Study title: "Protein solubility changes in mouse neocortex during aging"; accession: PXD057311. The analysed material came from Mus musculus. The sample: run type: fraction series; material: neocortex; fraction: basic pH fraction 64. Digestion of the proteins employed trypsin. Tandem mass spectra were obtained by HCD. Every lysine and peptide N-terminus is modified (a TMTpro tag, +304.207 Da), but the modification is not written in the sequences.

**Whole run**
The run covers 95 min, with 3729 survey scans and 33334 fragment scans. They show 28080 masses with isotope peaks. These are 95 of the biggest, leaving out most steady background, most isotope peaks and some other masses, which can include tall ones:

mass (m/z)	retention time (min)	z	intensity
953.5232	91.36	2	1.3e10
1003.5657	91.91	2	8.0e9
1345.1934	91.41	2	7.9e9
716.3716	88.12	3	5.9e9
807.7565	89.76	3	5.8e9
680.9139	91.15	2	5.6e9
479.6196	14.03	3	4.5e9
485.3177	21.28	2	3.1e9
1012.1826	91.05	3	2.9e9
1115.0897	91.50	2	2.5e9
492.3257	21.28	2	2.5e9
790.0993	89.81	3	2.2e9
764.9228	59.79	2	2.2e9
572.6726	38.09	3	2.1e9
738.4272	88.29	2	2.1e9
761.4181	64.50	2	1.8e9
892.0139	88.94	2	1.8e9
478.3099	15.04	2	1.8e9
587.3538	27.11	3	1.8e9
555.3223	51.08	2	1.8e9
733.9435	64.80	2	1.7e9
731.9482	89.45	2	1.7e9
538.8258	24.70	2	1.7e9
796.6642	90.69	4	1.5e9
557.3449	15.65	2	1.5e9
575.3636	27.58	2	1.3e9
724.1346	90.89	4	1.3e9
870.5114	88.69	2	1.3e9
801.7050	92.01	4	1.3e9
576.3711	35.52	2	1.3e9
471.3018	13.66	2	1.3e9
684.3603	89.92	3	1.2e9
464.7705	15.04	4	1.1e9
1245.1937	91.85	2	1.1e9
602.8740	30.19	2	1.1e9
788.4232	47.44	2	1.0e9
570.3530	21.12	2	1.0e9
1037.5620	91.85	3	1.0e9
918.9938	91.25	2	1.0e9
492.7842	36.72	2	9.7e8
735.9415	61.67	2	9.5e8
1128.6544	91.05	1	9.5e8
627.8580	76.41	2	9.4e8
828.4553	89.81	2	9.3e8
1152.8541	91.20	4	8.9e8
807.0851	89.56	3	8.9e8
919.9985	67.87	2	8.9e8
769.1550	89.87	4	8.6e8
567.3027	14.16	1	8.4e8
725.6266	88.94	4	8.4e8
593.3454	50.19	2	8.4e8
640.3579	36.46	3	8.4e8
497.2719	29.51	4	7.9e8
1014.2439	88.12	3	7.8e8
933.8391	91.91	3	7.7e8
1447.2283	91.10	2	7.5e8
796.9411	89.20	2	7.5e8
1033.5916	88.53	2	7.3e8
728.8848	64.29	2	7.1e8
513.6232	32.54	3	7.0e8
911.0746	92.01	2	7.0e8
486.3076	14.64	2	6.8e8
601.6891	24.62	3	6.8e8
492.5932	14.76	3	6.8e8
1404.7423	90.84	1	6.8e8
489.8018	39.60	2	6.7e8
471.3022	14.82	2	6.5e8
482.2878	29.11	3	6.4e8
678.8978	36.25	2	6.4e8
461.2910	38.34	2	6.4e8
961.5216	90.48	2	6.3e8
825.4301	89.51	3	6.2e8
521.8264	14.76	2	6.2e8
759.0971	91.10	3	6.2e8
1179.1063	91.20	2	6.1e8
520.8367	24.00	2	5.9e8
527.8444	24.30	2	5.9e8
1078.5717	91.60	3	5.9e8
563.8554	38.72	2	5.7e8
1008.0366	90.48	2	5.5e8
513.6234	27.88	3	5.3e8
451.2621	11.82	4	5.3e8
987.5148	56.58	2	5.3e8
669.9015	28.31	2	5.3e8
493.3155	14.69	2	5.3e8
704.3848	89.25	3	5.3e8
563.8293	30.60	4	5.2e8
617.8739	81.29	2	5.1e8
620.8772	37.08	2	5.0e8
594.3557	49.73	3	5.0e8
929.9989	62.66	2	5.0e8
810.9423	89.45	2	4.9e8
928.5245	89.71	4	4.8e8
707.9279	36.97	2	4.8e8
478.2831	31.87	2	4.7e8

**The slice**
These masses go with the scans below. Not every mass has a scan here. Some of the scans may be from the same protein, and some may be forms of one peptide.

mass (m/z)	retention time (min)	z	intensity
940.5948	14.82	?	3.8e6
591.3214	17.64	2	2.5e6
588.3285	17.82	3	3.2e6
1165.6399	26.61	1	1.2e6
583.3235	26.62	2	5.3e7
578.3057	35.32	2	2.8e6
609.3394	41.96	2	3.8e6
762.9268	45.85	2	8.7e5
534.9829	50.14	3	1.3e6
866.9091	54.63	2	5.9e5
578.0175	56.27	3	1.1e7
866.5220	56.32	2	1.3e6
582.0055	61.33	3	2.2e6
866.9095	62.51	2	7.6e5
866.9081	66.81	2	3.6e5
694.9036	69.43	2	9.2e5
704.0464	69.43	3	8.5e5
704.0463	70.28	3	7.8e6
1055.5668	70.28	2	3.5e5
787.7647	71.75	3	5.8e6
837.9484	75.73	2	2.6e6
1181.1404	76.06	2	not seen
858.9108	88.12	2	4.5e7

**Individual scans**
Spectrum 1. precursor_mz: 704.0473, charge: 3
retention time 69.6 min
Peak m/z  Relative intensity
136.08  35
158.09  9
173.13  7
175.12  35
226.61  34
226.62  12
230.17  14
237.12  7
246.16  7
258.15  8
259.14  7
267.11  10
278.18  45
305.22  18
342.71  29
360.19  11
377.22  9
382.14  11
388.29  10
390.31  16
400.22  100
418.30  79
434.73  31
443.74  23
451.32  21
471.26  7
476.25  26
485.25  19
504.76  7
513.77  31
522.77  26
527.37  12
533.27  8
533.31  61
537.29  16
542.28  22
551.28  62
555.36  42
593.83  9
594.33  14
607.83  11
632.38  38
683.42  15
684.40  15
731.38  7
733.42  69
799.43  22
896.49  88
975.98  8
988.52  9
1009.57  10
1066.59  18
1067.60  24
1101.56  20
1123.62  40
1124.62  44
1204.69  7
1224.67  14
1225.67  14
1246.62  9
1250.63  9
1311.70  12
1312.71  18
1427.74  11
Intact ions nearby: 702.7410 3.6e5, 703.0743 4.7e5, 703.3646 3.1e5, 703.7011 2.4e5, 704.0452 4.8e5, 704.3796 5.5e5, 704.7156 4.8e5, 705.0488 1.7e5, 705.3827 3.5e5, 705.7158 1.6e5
Peptide: IHEDSTGGIYTVGVTTR (0.99)
Source protein: Kinesin-like protein KIF21A (Kif21a, Q9QXL2)
Explained peaks:
| m/z | ion |
|---|---|
| 136.08 | Y immonium |
| 158.09 | y1-17 |
| 175.12 | y1 |
| 258.15 | int TVG |
| 259.14 | y2-17 |
| 267.11 | int HE |
| 278.18 | b2^2+ |
| 305.22 | tag ion |
| 342.71 | b3^2+ |
| 360.19 | y3-17 |
| 377.22 | y3 |
| 382.14 | int HED |
| 390.31 | a1 |
| 400.22 | b4^2+ |
| 418.30 | b1 |
| 434.73 | b5-18^2+ |
| 443.74 | b5^2+ |
| 476.25 | y14^3+ |
| 485.25 | b6-18^2+ |
| 513.77 | b7-18^2+ |
| 522.77 | b7^2+ |
| 527.37 | a2 |
| 533.31 | y5 |
| 542.28 | b8-18^2+ |
| 551.28 | b8^2+ |
| 555.36 | b2 |
| 607.83 | b9^2+ |
| 632.38 | y6 |
| 684.40 | b3 |
| 733.42 | y7 |
| 799.43 | b4 |
| 896.49 | y8 |
| 1009.57 | y9 |
| 1066.59 | y10 |
| 1067.60 | y10 iso1 |
| 1101.56 | b8 |
| 1123.62 | y11 |
| 1124.62 | y11 iso1 |
| 1224.67 | y12 |
| 1225.67 | y12 iso1 |
| 1311.70 | y13 |
| 1312.71 | y13 iso1 |

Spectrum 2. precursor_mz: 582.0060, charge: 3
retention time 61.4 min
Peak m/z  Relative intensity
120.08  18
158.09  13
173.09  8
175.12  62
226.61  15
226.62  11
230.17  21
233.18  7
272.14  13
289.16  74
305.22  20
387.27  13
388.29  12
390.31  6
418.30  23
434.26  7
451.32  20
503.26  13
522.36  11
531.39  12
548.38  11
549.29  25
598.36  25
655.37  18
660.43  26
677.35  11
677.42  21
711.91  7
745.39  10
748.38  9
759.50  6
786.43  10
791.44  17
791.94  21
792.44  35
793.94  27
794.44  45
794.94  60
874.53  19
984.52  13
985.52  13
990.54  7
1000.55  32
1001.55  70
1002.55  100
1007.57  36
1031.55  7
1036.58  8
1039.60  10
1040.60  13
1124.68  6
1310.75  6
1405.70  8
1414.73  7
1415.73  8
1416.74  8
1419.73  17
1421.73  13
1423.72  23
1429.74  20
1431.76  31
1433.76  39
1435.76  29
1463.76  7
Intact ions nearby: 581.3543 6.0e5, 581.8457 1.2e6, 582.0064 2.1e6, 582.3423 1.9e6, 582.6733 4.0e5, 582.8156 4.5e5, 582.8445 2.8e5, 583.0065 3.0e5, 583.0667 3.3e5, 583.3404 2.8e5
Peptide: EDAGAEKIFR (0.99)
Source protein: Protein unc-45 homolog A (Unc45a, Q99KD5)
Explained peaks:
| m/z | ion |
|---|---|
| 120.08 | F immonium |
| 158.09 | y1-17 |
| 175.12 | y1 |
| 305.22 | tag ion |
| 434.26 | b1 |
| 549.29 | b2 |
| 598.36 | y8^2+ |
| 655.37 | b7^2+ |
| 677.35 | b4 |
| 711.91 | b8^2+ |
| 748.38 | b5 |
| 1124.68 | y7 |
| 1310.75 | y9 |

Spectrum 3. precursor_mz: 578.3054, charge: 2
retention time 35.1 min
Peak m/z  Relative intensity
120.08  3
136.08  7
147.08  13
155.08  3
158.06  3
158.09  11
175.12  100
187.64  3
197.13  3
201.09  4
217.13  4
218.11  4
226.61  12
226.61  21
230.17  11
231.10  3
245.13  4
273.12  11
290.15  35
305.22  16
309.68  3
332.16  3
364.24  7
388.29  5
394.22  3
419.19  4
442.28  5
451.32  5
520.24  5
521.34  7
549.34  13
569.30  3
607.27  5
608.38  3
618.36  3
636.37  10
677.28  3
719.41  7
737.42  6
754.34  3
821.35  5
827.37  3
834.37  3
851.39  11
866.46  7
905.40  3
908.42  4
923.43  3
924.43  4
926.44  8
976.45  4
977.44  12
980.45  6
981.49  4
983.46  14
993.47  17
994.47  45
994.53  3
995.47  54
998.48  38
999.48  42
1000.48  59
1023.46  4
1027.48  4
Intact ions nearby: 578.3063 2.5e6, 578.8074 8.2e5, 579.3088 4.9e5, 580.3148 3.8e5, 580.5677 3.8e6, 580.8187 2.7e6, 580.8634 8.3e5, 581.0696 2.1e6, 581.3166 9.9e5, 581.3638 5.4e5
Peptide: PFSTEDR (0.90)
Explained peaks:
| m/z | ion |
|---|---|
| 120.08 | F immonium |
| 158.09 | y1-17 |
| 175.12 | y1 |
| 273.12 | y2-17 |
| 290.15 | y2 |
| 305.22 | tag ion |
| 419.19 | y3 |
| 520.24 | y4 |
| 521.34 | a2 |
| 549.34 | b2 |
| 569.30 | p-18^2+ |
| 607.27 | y5 |
| 608.38 | a3 |
| 618.36 | b3-18 |
| 636.37 | b3 |
| 719.41 | b4-18 |
| 737.42 | b4 |
| 754.34 | y6 |
| 866.46 | b5 |
| 981.49 | b6 |

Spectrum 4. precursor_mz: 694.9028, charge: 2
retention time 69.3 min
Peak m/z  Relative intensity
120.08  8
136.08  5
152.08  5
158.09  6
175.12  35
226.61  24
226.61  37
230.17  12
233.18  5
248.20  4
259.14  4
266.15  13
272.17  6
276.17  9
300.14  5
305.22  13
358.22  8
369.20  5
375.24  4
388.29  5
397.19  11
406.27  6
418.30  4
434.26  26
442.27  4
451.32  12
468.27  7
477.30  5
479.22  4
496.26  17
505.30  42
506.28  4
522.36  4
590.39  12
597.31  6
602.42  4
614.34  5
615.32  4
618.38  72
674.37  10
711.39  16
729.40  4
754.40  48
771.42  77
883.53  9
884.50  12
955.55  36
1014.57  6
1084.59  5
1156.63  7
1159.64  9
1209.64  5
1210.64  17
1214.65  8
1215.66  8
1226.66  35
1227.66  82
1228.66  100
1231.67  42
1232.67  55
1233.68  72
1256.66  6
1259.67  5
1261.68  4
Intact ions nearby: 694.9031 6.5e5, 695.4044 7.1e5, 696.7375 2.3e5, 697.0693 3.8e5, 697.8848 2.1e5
Peptide: EALPPAMVTR (0.99)
Source protein: MTOR-associated protein MEAK7 (Meak7, Q8K0P3)
Explained peaks:
| m/z | ion |
|---|---|
| 158.09 | y1-17 |
| 175.12 | y1 |
| 259.14 | y2-17 |
| 266.15 | int PPA |
| 276.17 | y2 |
| 300.14 | int PAM |
| 305.22 | tag ion |
| 375.24 | y3 |
| 397.19 | int PPAM |
| 406.27 | a1 |
| 434.26 | b1 |
| 477.30 | a2 |
| 496.26 | int PPAMV |
| 505.30 | b2 |
| 506.28 | y4 |
| 590.39 | a3 |
| 597.31 | int PPAMVT |
| 618.38 | b3 |
| 674.37 | y6 |
| 754.40 | y7-17 |
| 771.42 | y7 |
| 883.53 | b6 |
| 884.50 | y8 |
| 955.55 | y9 |
| 1014.57 | b7 |

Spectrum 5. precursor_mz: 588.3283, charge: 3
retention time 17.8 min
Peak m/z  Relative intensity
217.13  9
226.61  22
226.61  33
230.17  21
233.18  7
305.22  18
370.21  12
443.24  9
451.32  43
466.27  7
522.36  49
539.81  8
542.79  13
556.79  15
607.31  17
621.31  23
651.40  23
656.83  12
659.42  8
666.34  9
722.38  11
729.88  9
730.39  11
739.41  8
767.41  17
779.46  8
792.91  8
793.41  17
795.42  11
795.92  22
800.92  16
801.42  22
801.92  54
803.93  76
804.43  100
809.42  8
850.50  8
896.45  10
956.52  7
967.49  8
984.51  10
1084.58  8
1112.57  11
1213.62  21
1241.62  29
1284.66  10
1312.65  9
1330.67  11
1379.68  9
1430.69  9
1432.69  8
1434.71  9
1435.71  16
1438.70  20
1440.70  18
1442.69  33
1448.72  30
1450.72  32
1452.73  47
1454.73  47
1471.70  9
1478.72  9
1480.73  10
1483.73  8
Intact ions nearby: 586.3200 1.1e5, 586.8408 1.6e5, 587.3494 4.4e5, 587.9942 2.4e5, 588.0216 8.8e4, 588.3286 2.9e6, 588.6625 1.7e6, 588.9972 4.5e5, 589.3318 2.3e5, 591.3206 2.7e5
Peptide: YRDSSAQEAK (0.99)
Source protein: Capping protein inhibiting regulator of actin like (Cracdl, E9Q3M9)
Explained peaks:
| m/z | ion |
|---|---|
| 305.22 | tag ion |
| 370.21 | b3^2+ |
| 451.32 | y1 |
| 522.36 | y2 |
| 556.79 | b7^2+ |
| 621.31 | b8^2+ |
| 651.40 | y3 |
| 656.83 | b9^2+ |
| 722.38 | b3-17 |
| 739.41 | b3 |
| 779.46 | y4 |
| 809.42 | b4-17 |
| 850.50 | y5 |
| 896.45 | b5-17 |
| 956.52 | a6 |
| 967.49 | b6-17 |
| 984.51 | b6 |
| 1084.58 | a7 |
| 1112.57 | b7 |
| 1213.62 | a8 |
| 1241.62 | b8 |
| 1284.66 | a9 |
| 1312.65 | b9 |

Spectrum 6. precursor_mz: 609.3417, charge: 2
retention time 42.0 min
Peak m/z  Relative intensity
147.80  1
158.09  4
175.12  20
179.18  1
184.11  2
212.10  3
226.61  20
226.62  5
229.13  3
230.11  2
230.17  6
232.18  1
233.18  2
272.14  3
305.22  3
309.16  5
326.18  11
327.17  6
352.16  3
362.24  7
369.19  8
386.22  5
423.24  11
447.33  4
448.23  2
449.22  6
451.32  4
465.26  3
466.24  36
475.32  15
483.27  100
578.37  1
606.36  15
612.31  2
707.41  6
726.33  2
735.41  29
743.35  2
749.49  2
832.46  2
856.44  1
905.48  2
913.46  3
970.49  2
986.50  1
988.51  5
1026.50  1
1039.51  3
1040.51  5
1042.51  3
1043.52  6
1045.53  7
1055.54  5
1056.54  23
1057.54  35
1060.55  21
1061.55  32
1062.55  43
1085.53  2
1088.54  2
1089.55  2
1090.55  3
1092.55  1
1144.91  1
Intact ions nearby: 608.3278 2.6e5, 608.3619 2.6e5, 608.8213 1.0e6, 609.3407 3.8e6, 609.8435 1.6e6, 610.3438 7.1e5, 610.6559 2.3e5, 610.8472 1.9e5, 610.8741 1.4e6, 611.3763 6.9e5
Peptide: GIMEPPNR (0.99)
Source protein: Capping protein inhibiting regulator of actin like (Cracdl, E9Q3M9)
Explained peaks:
| m/z | ion |
|---|---|
| 158.09 | y1-17 |
| 175.12 | y1 |
| 184.11 | int PN-28 |
| 212.10 | int PN |
| 272.14 | y2-17 |
| 305.22 | tag ion |
| 309.16 | int PPN |
| 362.24 | b1 |
| 369.19 | y3-17 |
| 386.22 | y3 |
| 447.33 | a2 |
| 465.26 | y4-18 |
| 466.24 | y4-17 |
| 475.32 | b2 |
| 483.27 | y4 |
| 578.37 | a3 |
| 606.36 | b3 |
| 612.31 | y5 |
| 707.41 | a4 |
| 726.33 | y6-17 |
| 735.41 | b4 |
| 743.35 | y6 |
| 832.46 | b5 |
| 856.44 | y7 |

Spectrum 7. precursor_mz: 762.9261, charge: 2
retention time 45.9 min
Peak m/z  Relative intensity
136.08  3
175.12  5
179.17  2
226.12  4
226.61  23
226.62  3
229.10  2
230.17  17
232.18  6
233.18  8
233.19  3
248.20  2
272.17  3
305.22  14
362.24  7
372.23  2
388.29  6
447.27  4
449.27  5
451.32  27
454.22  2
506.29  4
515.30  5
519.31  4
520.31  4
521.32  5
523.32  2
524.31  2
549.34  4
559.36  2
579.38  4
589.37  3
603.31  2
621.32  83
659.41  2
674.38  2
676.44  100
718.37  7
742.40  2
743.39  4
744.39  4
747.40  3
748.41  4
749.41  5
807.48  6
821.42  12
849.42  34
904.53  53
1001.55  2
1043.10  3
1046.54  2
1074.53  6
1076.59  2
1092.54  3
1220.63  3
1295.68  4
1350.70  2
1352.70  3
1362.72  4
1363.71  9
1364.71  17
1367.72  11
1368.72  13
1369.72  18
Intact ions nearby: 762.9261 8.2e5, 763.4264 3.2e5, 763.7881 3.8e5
Peptide: GSGDPMPQK (0.99)
Source protein: Pecanex-like protein 3 (Pcnx3, Q8VI59)
Explained peaks:
| m/z | ion |
|---|---|
| 226.12 | int PQ |
| 229.10 | int PM |
| 305.22 | tag ion |
| 362.24 | b1 |
| 449.27 | b2 |
| 451.32 | y1 |
| 454.22 | int PMPQ |
| 506.29 | b3 |
| 579.38 | y2 |
| 603.31 | b4-18 |
| 621.32 | b4 |
| 659.41 | y3-17 |
| 676.44 | y3 |
| 718.37 | b5 |
| 807.48 | y4 |
| 821.42 | a6 |
| 849.42 | b6 |
| 904.53 | y5 |
| 1001.55 | y6-18 |
| 1046.54 | a8 |
| 1074.53 | b8 |
| 1076.59 | y7 |

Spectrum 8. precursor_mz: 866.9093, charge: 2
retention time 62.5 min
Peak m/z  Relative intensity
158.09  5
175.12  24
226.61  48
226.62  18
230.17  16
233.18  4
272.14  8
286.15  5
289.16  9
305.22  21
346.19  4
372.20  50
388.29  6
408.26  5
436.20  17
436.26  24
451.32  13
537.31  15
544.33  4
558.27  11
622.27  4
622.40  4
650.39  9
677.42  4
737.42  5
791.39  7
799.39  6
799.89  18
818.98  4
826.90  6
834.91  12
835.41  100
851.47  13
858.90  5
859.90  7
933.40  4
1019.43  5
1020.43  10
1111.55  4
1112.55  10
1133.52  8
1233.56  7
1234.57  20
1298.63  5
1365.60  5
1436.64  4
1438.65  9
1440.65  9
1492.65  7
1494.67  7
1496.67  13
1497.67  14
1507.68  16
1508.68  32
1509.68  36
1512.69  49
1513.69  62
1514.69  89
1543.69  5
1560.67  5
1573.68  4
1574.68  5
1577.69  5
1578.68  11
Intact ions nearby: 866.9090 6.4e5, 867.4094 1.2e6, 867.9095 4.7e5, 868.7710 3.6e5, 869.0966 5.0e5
Peptide: MTISNMEADM[+15.9949]NR (0.90)
Source protein: Kinesin-like protein KIF21A (Kif21a, Q9QXL2)
Explained peaks:
| m/z | ion |
|---|---|
| 158.09 | y1-17 |
| 175.12 | y1 |
| 272.14 | y2-17 |
| 289.16 | y2 |
| 305.22 | tag ion |
| 372.20 | y3-64 |
| 408.26 | a1 |
| 436.20 | y3 |
| 436.26 | b1 |
| 537.31 | b2 |
| 558.27 | y5-64 |
| 622.27 | y5 |
| 622.40 | a3 |
| 650.39 | b3 |
| 737.42 | b4 |
| 834.91 | p-64^2+ |
| 851.47 | b5 |
| 1019.43 | y9-64 |
| 1111.55 | b7 |
| 1233.56 | y11-64 |

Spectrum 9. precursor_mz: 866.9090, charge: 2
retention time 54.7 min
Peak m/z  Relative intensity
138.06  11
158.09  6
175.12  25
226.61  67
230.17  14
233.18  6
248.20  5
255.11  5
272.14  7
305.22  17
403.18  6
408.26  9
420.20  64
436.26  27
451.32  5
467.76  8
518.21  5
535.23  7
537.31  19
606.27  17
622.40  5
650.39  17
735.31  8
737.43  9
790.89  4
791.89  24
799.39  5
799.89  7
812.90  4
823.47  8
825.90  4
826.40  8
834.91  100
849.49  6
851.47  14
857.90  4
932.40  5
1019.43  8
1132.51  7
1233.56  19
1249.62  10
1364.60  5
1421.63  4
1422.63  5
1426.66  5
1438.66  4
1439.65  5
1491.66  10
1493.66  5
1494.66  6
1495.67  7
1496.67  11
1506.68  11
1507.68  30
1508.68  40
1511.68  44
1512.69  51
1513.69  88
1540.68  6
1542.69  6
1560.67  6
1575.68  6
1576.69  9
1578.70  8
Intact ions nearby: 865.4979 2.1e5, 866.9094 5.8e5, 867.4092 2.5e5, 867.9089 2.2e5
Same precursor as scan 8, but 8 min earlier. A modification may sit on another residue here, which would move the fragments between the two sites. Recurring here: scan 8's b1, b2, b3, b4, b5 and y1.
Peptide: MTISNM[+15.9949]EADMNR (0.99)
Source protein: Kinesin-like protein KIF21A (Kif21a, Q9QXL2)
Explained peaks:
| m/z | ion |
|---|---|
| 158.09 | y1-17 |
| 175.12 | y1 |
| 272.14 | y2-17 |
| 305.22 | tag ion |
| 403.18 | y3-17 |
| 408.26 | a1 |
| 420.20 | y3 |
| 436.26 | b1 |
| 518.21 | y4-17 |
| 535.23 | y4 |
| 537.31 | b2 |
| 606.27 | y5 |
| 622.40 | a3 |
| 650.39 | b3 |
| 735.31 | y6 |
| 737.43 | b4 |
| 823.47 | a5 |
| 834.91 | p-64^2+ |
| 851.47 | b5 |
| 857.90 | p-18^2+ |
| 932.40 | y8-64 |
| 1019.43 | y9-64 |
| 1132.51 | y10-64 |
| 1233.56 | y11-64 |
| 1249.62 | b9-64 |
| 1540.68 | b11-18 |

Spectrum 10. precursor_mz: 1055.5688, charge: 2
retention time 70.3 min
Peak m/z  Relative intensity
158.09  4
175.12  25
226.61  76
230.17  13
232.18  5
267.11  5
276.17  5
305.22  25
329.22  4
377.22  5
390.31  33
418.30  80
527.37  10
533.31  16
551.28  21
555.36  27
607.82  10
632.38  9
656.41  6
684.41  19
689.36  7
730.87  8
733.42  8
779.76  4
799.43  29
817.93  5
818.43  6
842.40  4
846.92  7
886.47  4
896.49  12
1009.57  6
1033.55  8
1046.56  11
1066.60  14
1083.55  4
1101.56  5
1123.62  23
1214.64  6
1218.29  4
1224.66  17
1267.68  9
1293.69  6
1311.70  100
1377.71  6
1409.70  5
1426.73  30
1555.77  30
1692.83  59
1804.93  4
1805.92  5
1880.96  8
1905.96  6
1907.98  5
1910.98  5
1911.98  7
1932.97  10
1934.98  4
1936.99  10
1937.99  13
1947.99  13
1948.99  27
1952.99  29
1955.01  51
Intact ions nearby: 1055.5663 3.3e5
The same neutral mass as scan 1, at another charge. Shared peaks include that scan's y6, y7, y8, y9, y10, y11, y12 and y13.
Peptide: IHEDSTGGIYTVGVTTR (0.99)
Source protein: Kinesin-like protein KIF21A (Kif21a, Q9QXL2)
Explained peaks:
| m/z | ion |
|---|---|
| 158.09 | y1-17 |
| 175.12 | y1 |
| 267.11 | int HE |
| 276.17 | y2 |
| 305.22 | tag ion |
| 377.22 | y3 |
| 390.31 | a1 |
| 418.30 | b1 |
| 527.37 | a2 |
| 533.31 | y5 |
| 551.28 | b8^2+ |
| 555.36 | b2 |
| 607.82 | b9^2+ |
| 632.38 | y6 |
| 656.41 | a3 |
| 684.41 | b3 |
| 689.36 | b10^2+ |
| 730.87 | b11-18^2+ |
| 733.42 | y7 |
| 799.43 | b4 |
| 817.93 | b13^2+ |
| 818.43 | b13^2+ iso1 |
| 846.92 | y16^2+ |
| 886.47 | b5 |
| 896.49 | y8 |
| 1009.57 | y9 |
| 1046.56 | p-18^2+ |
| 1066.60 | y10 |
| 1083.55 | b8-18 |
| 1101.56 | b8 |
| 1123.62 | y11 |
| 1214.64 | b9 |
| 1224.66 | y12 |
| 1293.69 | y13-18 |
| 1311.70 | y13 |
| 1377.71 | b10 |
| 1409.70 | y14-17 |
| 1426.73 | y14 |
| 1555.77 | y15 |
| 1692.83 | y16 |

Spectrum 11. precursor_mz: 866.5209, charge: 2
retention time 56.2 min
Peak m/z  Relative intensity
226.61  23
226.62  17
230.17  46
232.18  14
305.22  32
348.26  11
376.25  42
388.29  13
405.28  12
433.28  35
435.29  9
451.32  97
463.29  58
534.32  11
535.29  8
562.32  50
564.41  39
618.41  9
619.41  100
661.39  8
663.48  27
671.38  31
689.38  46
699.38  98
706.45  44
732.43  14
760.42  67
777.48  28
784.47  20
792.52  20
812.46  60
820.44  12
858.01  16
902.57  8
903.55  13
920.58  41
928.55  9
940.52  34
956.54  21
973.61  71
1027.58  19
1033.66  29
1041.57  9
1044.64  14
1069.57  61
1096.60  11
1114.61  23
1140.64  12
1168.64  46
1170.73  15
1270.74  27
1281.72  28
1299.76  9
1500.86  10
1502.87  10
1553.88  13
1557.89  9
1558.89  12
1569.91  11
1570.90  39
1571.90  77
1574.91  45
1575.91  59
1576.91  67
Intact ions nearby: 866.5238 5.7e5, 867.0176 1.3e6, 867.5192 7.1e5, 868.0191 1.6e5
Peptide: QEHIQEVLK (0.99)
Source protein: Dedicator of cytokinesis protein 4 (Dock4, P59764)
Explained peaks:
| m/z | ion |
|---|---|
| 305.22 | tag ion |
| 405.28 | a1 |
| 433.28 | b1 |
| 451.32 | y1 |
| 534.32 | a2 |
| 535.29 | b6^2+ |
| 562.32 | b2 |
| 564.41 | y2 |
| 663.48 | y3 |
| 671.38 | a3 |
| 699.38 | b3 |
| 784.47 | a4 |
| 792.52 | y4 |
| 812.46 | b4 |
| 858.01 | p-17^2+ |
| 902.57 | y5-18 |
| 903.55 | y5-17 |
| 920.58 | y5 |
| 940.52 | b5 |
| 1033.66 | y6 |
| 1041.57 | a6 |
| 1069.57 | b6 |
| 1140.64 | a7 |
| 1168.64 | b7 |
| 1170.73 | y7 |
| 1281.72 | b8 |
| 1299.76 | y8 |

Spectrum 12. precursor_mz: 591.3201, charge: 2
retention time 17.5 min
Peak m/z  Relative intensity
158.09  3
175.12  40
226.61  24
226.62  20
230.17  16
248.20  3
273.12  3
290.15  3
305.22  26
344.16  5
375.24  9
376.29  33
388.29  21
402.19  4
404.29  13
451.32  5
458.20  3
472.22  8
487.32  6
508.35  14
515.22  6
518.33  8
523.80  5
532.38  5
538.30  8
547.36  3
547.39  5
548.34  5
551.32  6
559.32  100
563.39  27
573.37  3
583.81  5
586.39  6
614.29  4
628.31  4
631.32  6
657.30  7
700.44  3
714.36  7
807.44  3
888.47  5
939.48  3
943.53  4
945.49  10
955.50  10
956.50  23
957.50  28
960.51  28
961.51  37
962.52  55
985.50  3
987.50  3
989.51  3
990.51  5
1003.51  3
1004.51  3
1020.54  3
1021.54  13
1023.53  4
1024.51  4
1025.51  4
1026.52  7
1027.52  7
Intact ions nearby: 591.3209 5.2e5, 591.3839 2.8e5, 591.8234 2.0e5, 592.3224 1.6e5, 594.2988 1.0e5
Peptide: VM[+15.9949]VNQDR (0.98)
Source protein: Kinesin-like protein KIF21A (Kif21a, Q9QXL2)
Explained peaks:
| m/z | ion |
|---|---|
| 158.09 | y1-17 |
| 175.12 | y1 |
| 273.12 | y2-17 |
| 290.15 | y2 |
| 305.22 | tag ion |
| 376.29 | a1 |
| 404.29 | b1 |
| 487.32 | b2-64 |
| 515.22 | y4-17 |
| 551.32 | b2 |
| 559.32 | p-64^2+ |
| 586.39 | b3-64 |
| 614.29 | y5-17 |
| 631.32 | y5 |
| 700.44 | b4-64 |
| 714.36 | y6-64 |
| 943.53 | b6-64 |
| 989.51 | b6-18 |

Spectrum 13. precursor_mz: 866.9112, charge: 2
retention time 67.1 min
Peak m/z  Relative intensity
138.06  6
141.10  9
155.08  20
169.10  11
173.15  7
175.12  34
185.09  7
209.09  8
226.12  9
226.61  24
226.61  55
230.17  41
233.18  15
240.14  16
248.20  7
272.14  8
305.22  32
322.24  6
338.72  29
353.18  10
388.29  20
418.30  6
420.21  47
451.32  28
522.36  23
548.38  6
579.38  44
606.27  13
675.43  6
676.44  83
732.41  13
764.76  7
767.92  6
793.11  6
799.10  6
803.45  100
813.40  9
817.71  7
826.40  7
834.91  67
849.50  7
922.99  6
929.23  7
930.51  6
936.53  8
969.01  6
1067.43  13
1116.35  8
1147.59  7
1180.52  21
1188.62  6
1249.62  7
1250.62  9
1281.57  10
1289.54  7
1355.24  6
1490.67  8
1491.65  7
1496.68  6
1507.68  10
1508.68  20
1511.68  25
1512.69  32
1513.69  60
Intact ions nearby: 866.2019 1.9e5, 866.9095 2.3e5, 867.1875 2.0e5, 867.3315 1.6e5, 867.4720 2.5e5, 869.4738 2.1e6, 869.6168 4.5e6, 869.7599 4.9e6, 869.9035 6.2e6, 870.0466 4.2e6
Same precursor as scan 9, but 12 min later. A modification may sit on another residue here, which would move the fragments between the two sites. Recurring here: that scan's y1, y3 and y5.
Peptide: M[+15.9949]TISNMEADMNR (0.90)
Source protein: Kinesin-like protein KIF21A (Kif21a, Q9QXL2)
Explained peaks:
| m/z | ion |
|---|---|
| 175.12 | y1 |
| 272.14 | y2-17 |
| 305.22 | tag ion |
| 420.21 | y3 |
| 606.27 | y5 |
| 834.91 | p-64^2+ |
| 1067.43 | y9 |
| 1180.52 | y10 |
| 1249.62 | b9-64 |
| 1250.62 | b9-64 iso1 |
| 1281.57 | y11 |

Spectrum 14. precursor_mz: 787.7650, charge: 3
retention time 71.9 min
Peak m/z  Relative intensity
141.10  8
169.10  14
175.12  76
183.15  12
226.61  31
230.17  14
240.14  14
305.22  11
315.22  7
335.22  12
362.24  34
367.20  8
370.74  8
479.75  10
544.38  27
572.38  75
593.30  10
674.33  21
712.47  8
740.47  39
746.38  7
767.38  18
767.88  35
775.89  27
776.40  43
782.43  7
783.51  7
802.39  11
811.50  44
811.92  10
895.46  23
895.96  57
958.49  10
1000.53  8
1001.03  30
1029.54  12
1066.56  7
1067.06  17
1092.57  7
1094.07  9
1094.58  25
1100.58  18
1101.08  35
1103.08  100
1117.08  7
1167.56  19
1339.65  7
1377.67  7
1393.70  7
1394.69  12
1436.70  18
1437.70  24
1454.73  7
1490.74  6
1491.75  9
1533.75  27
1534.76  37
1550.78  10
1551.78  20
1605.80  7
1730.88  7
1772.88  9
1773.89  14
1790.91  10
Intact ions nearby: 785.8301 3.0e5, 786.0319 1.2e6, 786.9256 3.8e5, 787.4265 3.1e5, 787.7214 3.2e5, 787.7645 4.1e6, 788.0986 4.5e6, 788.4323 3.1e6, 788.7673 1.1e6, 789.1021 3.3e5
Peptide: GPLPAAPPTAPERQPSWER (0.99)
Source protein: Reticulon-4 (Rtn4, Q99P72)
Explained peaks:
| m/z | ion |
|---|---|
| 141.10 | int PA-28 |
| 169.10 | int PA |
| 175.12 | y1 |
| 240.14 | int PAA |
| 305.22 | tag ion |
| 362.24 | b1 |
| 367.20 | int APPT |
| 479.75 | y7^2+ |
| 544.38 | a3 |
| 572.38 | b3 |
| 593.30 | int PPTAPE |
| 674.33 | y5 |
| 712.47 | a5 |
| 740.47 | b5 |
| 767.38 | y13-17^2+ |
| 775.89 | y13^2+ |
| 776.40 | y13^2+ iso1 |
| 783.51 | a6 |
| 802.39 | y6 |
| 811.50 | b6 |
| 895.46 | y16^2+ |
| 958.49 | y7 |
| 1000.53 | y18^2+ |
| 1167.56 | y9-17 |
| 1339.65 | y11-17 |
| 1436.70 | y12-17 |
| 1437.70 | y12-17 iso1 |
| 1533.75 | y13-17 |
| 1534.76 | y13-17 iso1 |
| 1550.78 | y13 |
| 1772.88 | y16-17 |
| 1773.89 | y16-17 iso1 |

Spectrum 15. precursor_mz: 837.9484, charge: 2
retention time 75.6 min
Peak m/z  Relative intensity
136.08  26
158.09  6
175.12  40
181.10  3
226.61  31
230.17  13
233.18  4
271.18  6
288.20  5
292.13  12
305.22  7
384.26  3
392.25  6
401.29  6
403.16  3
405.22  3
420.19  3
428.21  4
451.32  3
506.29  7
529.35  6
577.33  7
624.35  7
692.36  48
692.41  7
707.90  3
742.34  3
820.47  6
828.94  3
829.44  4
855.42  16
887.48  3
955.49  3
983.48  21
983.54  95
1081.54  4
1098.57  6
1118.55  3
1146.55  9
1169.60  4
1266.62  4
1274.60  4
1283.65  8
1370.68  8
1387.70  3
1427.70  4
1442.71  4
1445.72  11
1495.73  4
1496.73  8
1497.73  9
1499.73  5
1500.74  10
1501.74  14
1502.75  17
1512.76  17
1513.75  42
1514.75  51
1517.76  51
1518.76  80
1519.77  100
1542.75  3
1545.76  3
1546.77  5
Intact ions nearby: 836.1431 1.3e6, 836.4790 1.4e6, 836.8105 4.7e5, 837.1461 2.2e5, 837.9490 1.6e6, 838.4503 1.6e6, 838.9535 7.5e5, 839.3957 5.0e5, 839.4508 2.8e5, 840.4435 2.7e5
Peptide: SNADYQYQLLR (0.99)
Source protein: CCR4-NOT transcription complex subunit 7 (Cnot7, Q60809)
Explained peaks:
| m/z | ion |
|---|---|
| 136.08 | Y immonium |
| 158.09 | y1-17 |
| 175.12 | y1 |
| 271.18 | y2-17 |
| 288.20 | y2 |
| 292.13 | int YQ |
| 305.22 | tag ion |
| 384.26 | y3-17 |
| 392.25 | b1 |
| 401.29 | y3 |
| 405.22 | int YQL |
| 420.19 | int QYQ |
| 506.29 | b2 |
| 529.35 | y4 |
| 577.33 | b3 |
| 692.36 | b4 |
| 692.41 | y5 |
| 820.47 | y6 |
| 828.94 | p-18^2+ |
| 829.44 | p-17^2+ |
| 855.42 | b5 |
| 955.49 | a6 |
| 983.48 | b6 |
| 983.54 | y7 |
| 1081.54 | y8-17 |
| 1098.57 | y8 |
| 1118.55 | a7 |
| 1146.55 | b7 |
| 1169.60 | y9 |
| 1266.62 | y10-17 |
| 1274.60 | b8 |
| 1283.65 | y10 |
| 1387.70 | b9 |

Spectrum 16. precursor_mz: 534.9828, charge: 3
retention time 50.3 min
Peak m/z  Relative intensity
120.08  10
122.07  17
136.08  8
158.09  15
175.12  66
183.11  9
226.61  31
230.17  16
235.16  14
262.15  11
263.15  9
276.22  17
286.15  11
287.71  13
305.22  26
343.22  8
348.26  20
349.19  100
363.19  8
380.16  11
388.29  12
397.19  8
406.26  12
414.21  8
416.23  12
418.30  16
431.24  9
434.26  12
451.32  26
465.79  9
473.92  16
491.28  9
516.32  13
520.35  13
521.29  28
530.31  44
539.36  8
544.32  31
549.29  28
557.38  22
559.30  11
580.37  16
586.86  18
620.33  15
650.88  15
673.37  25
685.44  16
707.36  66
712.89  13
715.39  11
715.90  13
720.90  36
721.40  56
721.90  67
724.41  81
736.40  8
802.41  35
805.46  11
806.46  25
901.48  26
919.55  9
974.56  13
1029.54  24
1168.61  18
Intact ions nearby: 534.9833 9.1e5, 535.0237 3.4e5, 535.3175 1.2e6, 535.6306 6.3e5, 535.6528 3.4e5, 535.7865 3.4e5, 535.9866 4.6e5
Peptide: LRQVEELQQR (0.99)
Source protein: Partner of Y14 and mago (Pym1, Q8CHP5)
Explained peaks:
| m/z | ion |
|---|---|
| 158.09 | y1-17 |
| 175.12 | y1 |
| 286.15 | y2-17 |
| 287.71 | b2^2+ |
| 305.22 | tag ion |
| 343.22 | b3-17^2+ |
| 414.21 | y3-17 |
| 418.30 | b1 |
| 431.24 | y3 |
| 465.79 | b5^2+ |
| 530.31 | b6^2+ |
| 544.32 | y4 |
| 557.38 | b2-17 |
| 586.86 | b7^2+ |
| 650.88 | b8^2+ |
| 673.37 | y5 |
| 685.44 | b3-17 |
| 802.41 | y6 |
| 901.48 | y7 |
| 1029.54 | y8 |
| 1168.61 | y9-17 |

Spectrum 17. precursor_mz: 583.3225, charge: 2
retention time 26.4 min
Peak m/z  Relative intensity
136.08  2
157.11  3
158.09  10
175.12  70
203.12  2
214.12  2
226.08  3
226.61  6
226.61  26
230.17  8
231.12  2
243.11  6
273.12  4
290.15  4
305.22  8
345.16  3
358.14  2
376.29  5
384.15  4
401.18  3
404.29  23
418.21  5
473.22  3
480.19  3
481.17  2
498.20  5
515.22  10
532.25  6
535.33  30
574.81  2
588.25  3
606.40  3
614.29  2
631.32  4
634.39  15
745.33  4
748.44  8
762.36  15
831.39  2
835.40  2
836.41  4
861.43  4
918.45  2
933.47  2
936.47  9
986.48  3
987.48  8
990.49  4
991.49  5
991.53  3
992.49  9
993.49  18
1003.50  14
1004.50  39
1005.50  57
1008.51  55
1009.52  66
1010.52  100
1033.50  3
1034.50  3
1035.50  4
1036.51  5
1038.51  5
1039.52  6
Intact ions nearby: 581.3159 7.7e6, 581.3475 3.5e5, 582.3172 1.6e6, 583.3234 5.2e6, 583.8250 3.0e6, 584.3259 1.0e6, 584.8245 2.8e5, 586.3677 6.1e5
Compared with scan 12, this peptide measures about 16.00 Da lighter. Recurring here: scan 12's b1, y1, y2 and y5. Moved by the same mass: scan 12's b2 to 535.33.
Peptide: VMVNQDR (0.99)
Source protein: Kinesin-like protein KIF21A (Kif21a, Q9QXL2)
Explained peaks:
| m/z | ion |
|---|---|
| 157.11 | y1-18 |
| 158.09 | y1-17 |
| 175.12 | y1 |
| 273.12 | y2-17 |
| 290.15 | y2 |
| 305.22 | tag ion |
| 345.16 | int MVN |
| 358.14 | int NQD |
| 376.29 | a1 |
| 401.18 | y3-17 |
| 404.29 | b1 |
| 418.21 | y3 |
| 473.22 | int MVNQ |
| 515.22 | y4-17 |
| 532.25 | y4 |
| 535.33 | b2 |
| 574.81 | p-17^2+ |
| 606.40 | a3 |
| 614.29 | y5-17 |
| 631.32 | y5 |
| 634.39 | b3 |
| 745.33 | y6-17 |
| 748.44 | b4 |
| 762.36 | y6 |
| 991.53 | b6 |

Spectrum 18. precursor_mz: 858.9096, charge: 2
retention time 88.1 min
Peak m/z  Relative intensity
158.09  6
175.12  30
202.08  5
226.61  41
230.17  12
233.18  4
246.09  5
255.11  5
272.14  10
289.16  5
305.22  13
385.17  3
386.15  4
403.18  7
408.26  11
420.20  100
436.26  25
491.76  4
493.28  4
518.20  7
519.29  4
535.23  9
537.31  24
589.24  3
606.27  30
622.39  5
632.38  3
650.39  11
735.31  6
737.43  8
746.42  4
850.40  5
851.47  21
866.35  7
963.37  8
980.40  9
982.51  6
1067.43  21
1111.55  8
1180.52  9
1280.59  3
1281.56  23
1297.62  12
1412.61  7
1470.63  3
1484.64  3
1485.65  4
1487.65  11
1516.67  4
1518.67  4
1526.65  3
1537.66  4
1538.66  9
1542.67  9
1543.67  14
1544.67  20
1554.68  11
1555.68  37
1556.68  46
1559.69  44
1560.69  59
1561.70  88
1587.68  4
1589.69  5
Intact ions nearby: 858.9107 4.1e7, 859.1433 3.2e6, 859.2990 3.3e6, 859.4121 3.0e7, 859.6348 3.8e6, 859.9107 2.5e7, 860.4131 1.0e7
Against scan 9, this peptide measures about 16.00 Da lighter. The peaks in common include scan 9's b3, b4, b5, y1, y3, y4, y5 and y6.
Peptide: MTISNMEADMNR (0.99)
Source protein: Kinesin-like protein KIF21A (Kif21a, Q9QXL2)
Explained peaks:
| m/z | ion |
|---|---|
| 158.09 | y1-17 |
| 175.12 | y1 |
| 202.08 | int SN |
| 246.09 | int NM |
| 272.14 | y2-17 |
| 289.16 | y2 |
| 305.22 | tag ion |
| 403.18 | y3-17 |
| 408.26 | a1 |
| 420.20 | y3 |
| 436.26 | b1 |
| 518.20 | y4-17 |
| 519.29 | b2-18 |
| 535.23 | y4 |
| 537.31 | b2 |
| 589.24 | y5-17 |
| 606.27 | y5 |
| 622.39 | a3 |
| 632.38 | b3-18 |
| 650.39 | b3 |
| 735.31 | y6 |
| 737.43 | b4 |
| 850.40 | p-17^2+ |
| 851.47 | b5 |
| 866.35 | y7 |
| 963.37 | y8-17 |
| 980.40 | y8 |
| 982.51 | b6 |
| 1067.43 | y9 |
| 1111.55 | b7 |
| 1180.52 | y10 |
| 1280.59 | b9-17 |
| 1281.56 | y11 |
| 1297.62 | b9 |

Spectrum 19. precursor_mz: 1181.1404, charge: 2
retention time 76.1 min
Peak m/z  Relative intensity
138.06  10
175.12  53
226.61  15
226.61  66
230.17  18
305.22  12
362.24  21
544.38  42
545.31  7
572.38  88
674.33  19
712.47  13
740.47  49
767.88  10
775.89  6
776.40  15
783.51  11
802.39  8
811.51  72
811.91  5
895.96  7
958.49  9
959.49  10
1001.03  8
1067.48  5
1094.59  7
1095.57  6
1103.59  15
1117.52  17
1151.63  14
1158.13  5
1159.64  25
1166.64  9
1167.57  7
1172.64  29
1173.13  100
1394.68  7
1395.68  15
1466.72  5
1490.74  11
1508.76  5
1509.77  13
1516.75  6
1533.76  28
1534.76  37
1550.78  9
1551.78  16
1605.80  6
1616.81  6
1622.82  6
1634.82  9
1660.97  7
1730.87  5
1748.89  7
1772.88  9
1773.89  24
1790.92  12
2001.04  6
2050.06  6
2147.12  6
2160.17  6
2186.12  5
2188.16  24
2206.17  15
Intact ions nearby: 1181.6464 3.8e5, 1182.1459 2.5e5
The same neutral mass as scan 14, in a different charge state, but 4 min later. Shared peaks include scan 14's b5, b6, y1, y5, y6, y7, y13 and y13^2+.
Peptide: GPLPAAPPTAPERQPSWER (0.90)
Source protein: Reticulon-4 (Rtn4, Q99P72)
Explained peaks:
| m/z | ion |
|---|---|
| 175.12 | y1 |
| 305.22 | tag ion |
| 362.24 | b1 |
| 544.38 | a3 |
| 572.38 | b3 |
| 674.33 | y5 |
| 712.47 | a5 |
| 740.47 | b5 |
| 775.89 | y13^2+ |
| 783.51 | a6 |
| 802.39 | y6 |
| 811.51 | b6 |
| 958.49 | y7 |
| 959.49 | y7 iso1 |
| 1167.57 | y9-17 |
| 1533.76 | y13-17 |
| 1534.76 | y13-17 iso1 |
| 1550.78 | y13 |
| 1551.78 | y13 iso1 |
| 1772.88 | y16-17 |

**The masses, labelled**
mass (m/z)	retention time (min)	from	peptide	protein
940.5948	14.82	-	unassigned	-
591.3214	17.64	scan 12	VM[+15.9949]VNQDR	Kif21a
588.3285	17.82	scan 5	YRDSSAQEAK	Cracdl
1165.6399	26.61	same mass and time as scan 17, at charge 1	VMVNQDR	Kif21a
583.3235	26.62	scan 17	VMVNQDR	Kif21a
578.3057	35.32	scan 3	PFSTEDR	-
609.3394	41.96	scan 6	GIMEPPNR	Cracdl
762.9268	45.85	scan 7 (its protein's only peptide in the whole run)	GSGDPMPQK	Pcnx3 (rests on one peptide)
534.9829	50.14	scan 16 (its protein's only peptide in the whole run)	LRQVEELQQR	Pym1 (rests on one peptide)
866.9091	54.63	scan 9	MTISNM[+15.9949]EADMNR	Kif21a
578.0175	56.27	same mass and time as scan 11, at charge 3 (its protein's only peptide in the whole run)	QEHIQEVLK	Dock4 (rests on one peptide)
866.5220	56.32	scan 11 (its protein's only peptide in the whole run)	QEHIQEVLK	Dock4 (rests on one peptide)
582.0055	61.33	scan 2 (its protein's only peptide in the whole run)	EDAGAEKIFR	Unc45a (rests on one peptide)
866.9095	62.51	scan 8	MTISNMEADM[+15.9949]NR	Kif21a
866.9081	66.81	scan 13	M[+15.9949]TISNMEADMNR	Kif21a
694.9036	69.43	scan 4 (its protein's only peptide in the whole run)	EALPPAMVTR	Meak7 (rests on one peptide)
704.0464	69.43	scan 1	IHEDSTGGIYTVGVTTR	Kif21a
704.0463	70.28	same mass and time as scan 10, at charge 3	IHEDSTGGIYTVGVTTR	Kif21a
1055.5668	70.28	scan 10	IHEDSTGGIYTVGVTTR	Kif21a
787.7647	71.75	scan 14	GPLPAAPPTAPERQPSWER	Rtn4
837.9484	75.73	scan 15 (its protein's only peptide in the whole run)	SNADYQYQLLR	Cnot7 (rests on one peptide)
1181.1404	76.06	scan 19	GPLPAAPPTAPERQPSWER	Rtn4
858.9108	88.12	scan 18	MTISNMEADMNR	Kif21a

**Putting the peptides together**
- Scans 1, 8, 9, 10, 12, 13, 17 and 18: 3 peptides of Kinesin-like protein KIF21A (Kif21a, Q9QXL2). These scans cover residues 177-193, 375-381 and 940-951 of its 1672 residues.
- Scans 5 and 6: 2 peptides of Capping protein inhibiting regulator of actin like (Cracdl, E9Q3M9). These scans cover residues 644-651 and 903-912 of its 1175 residues.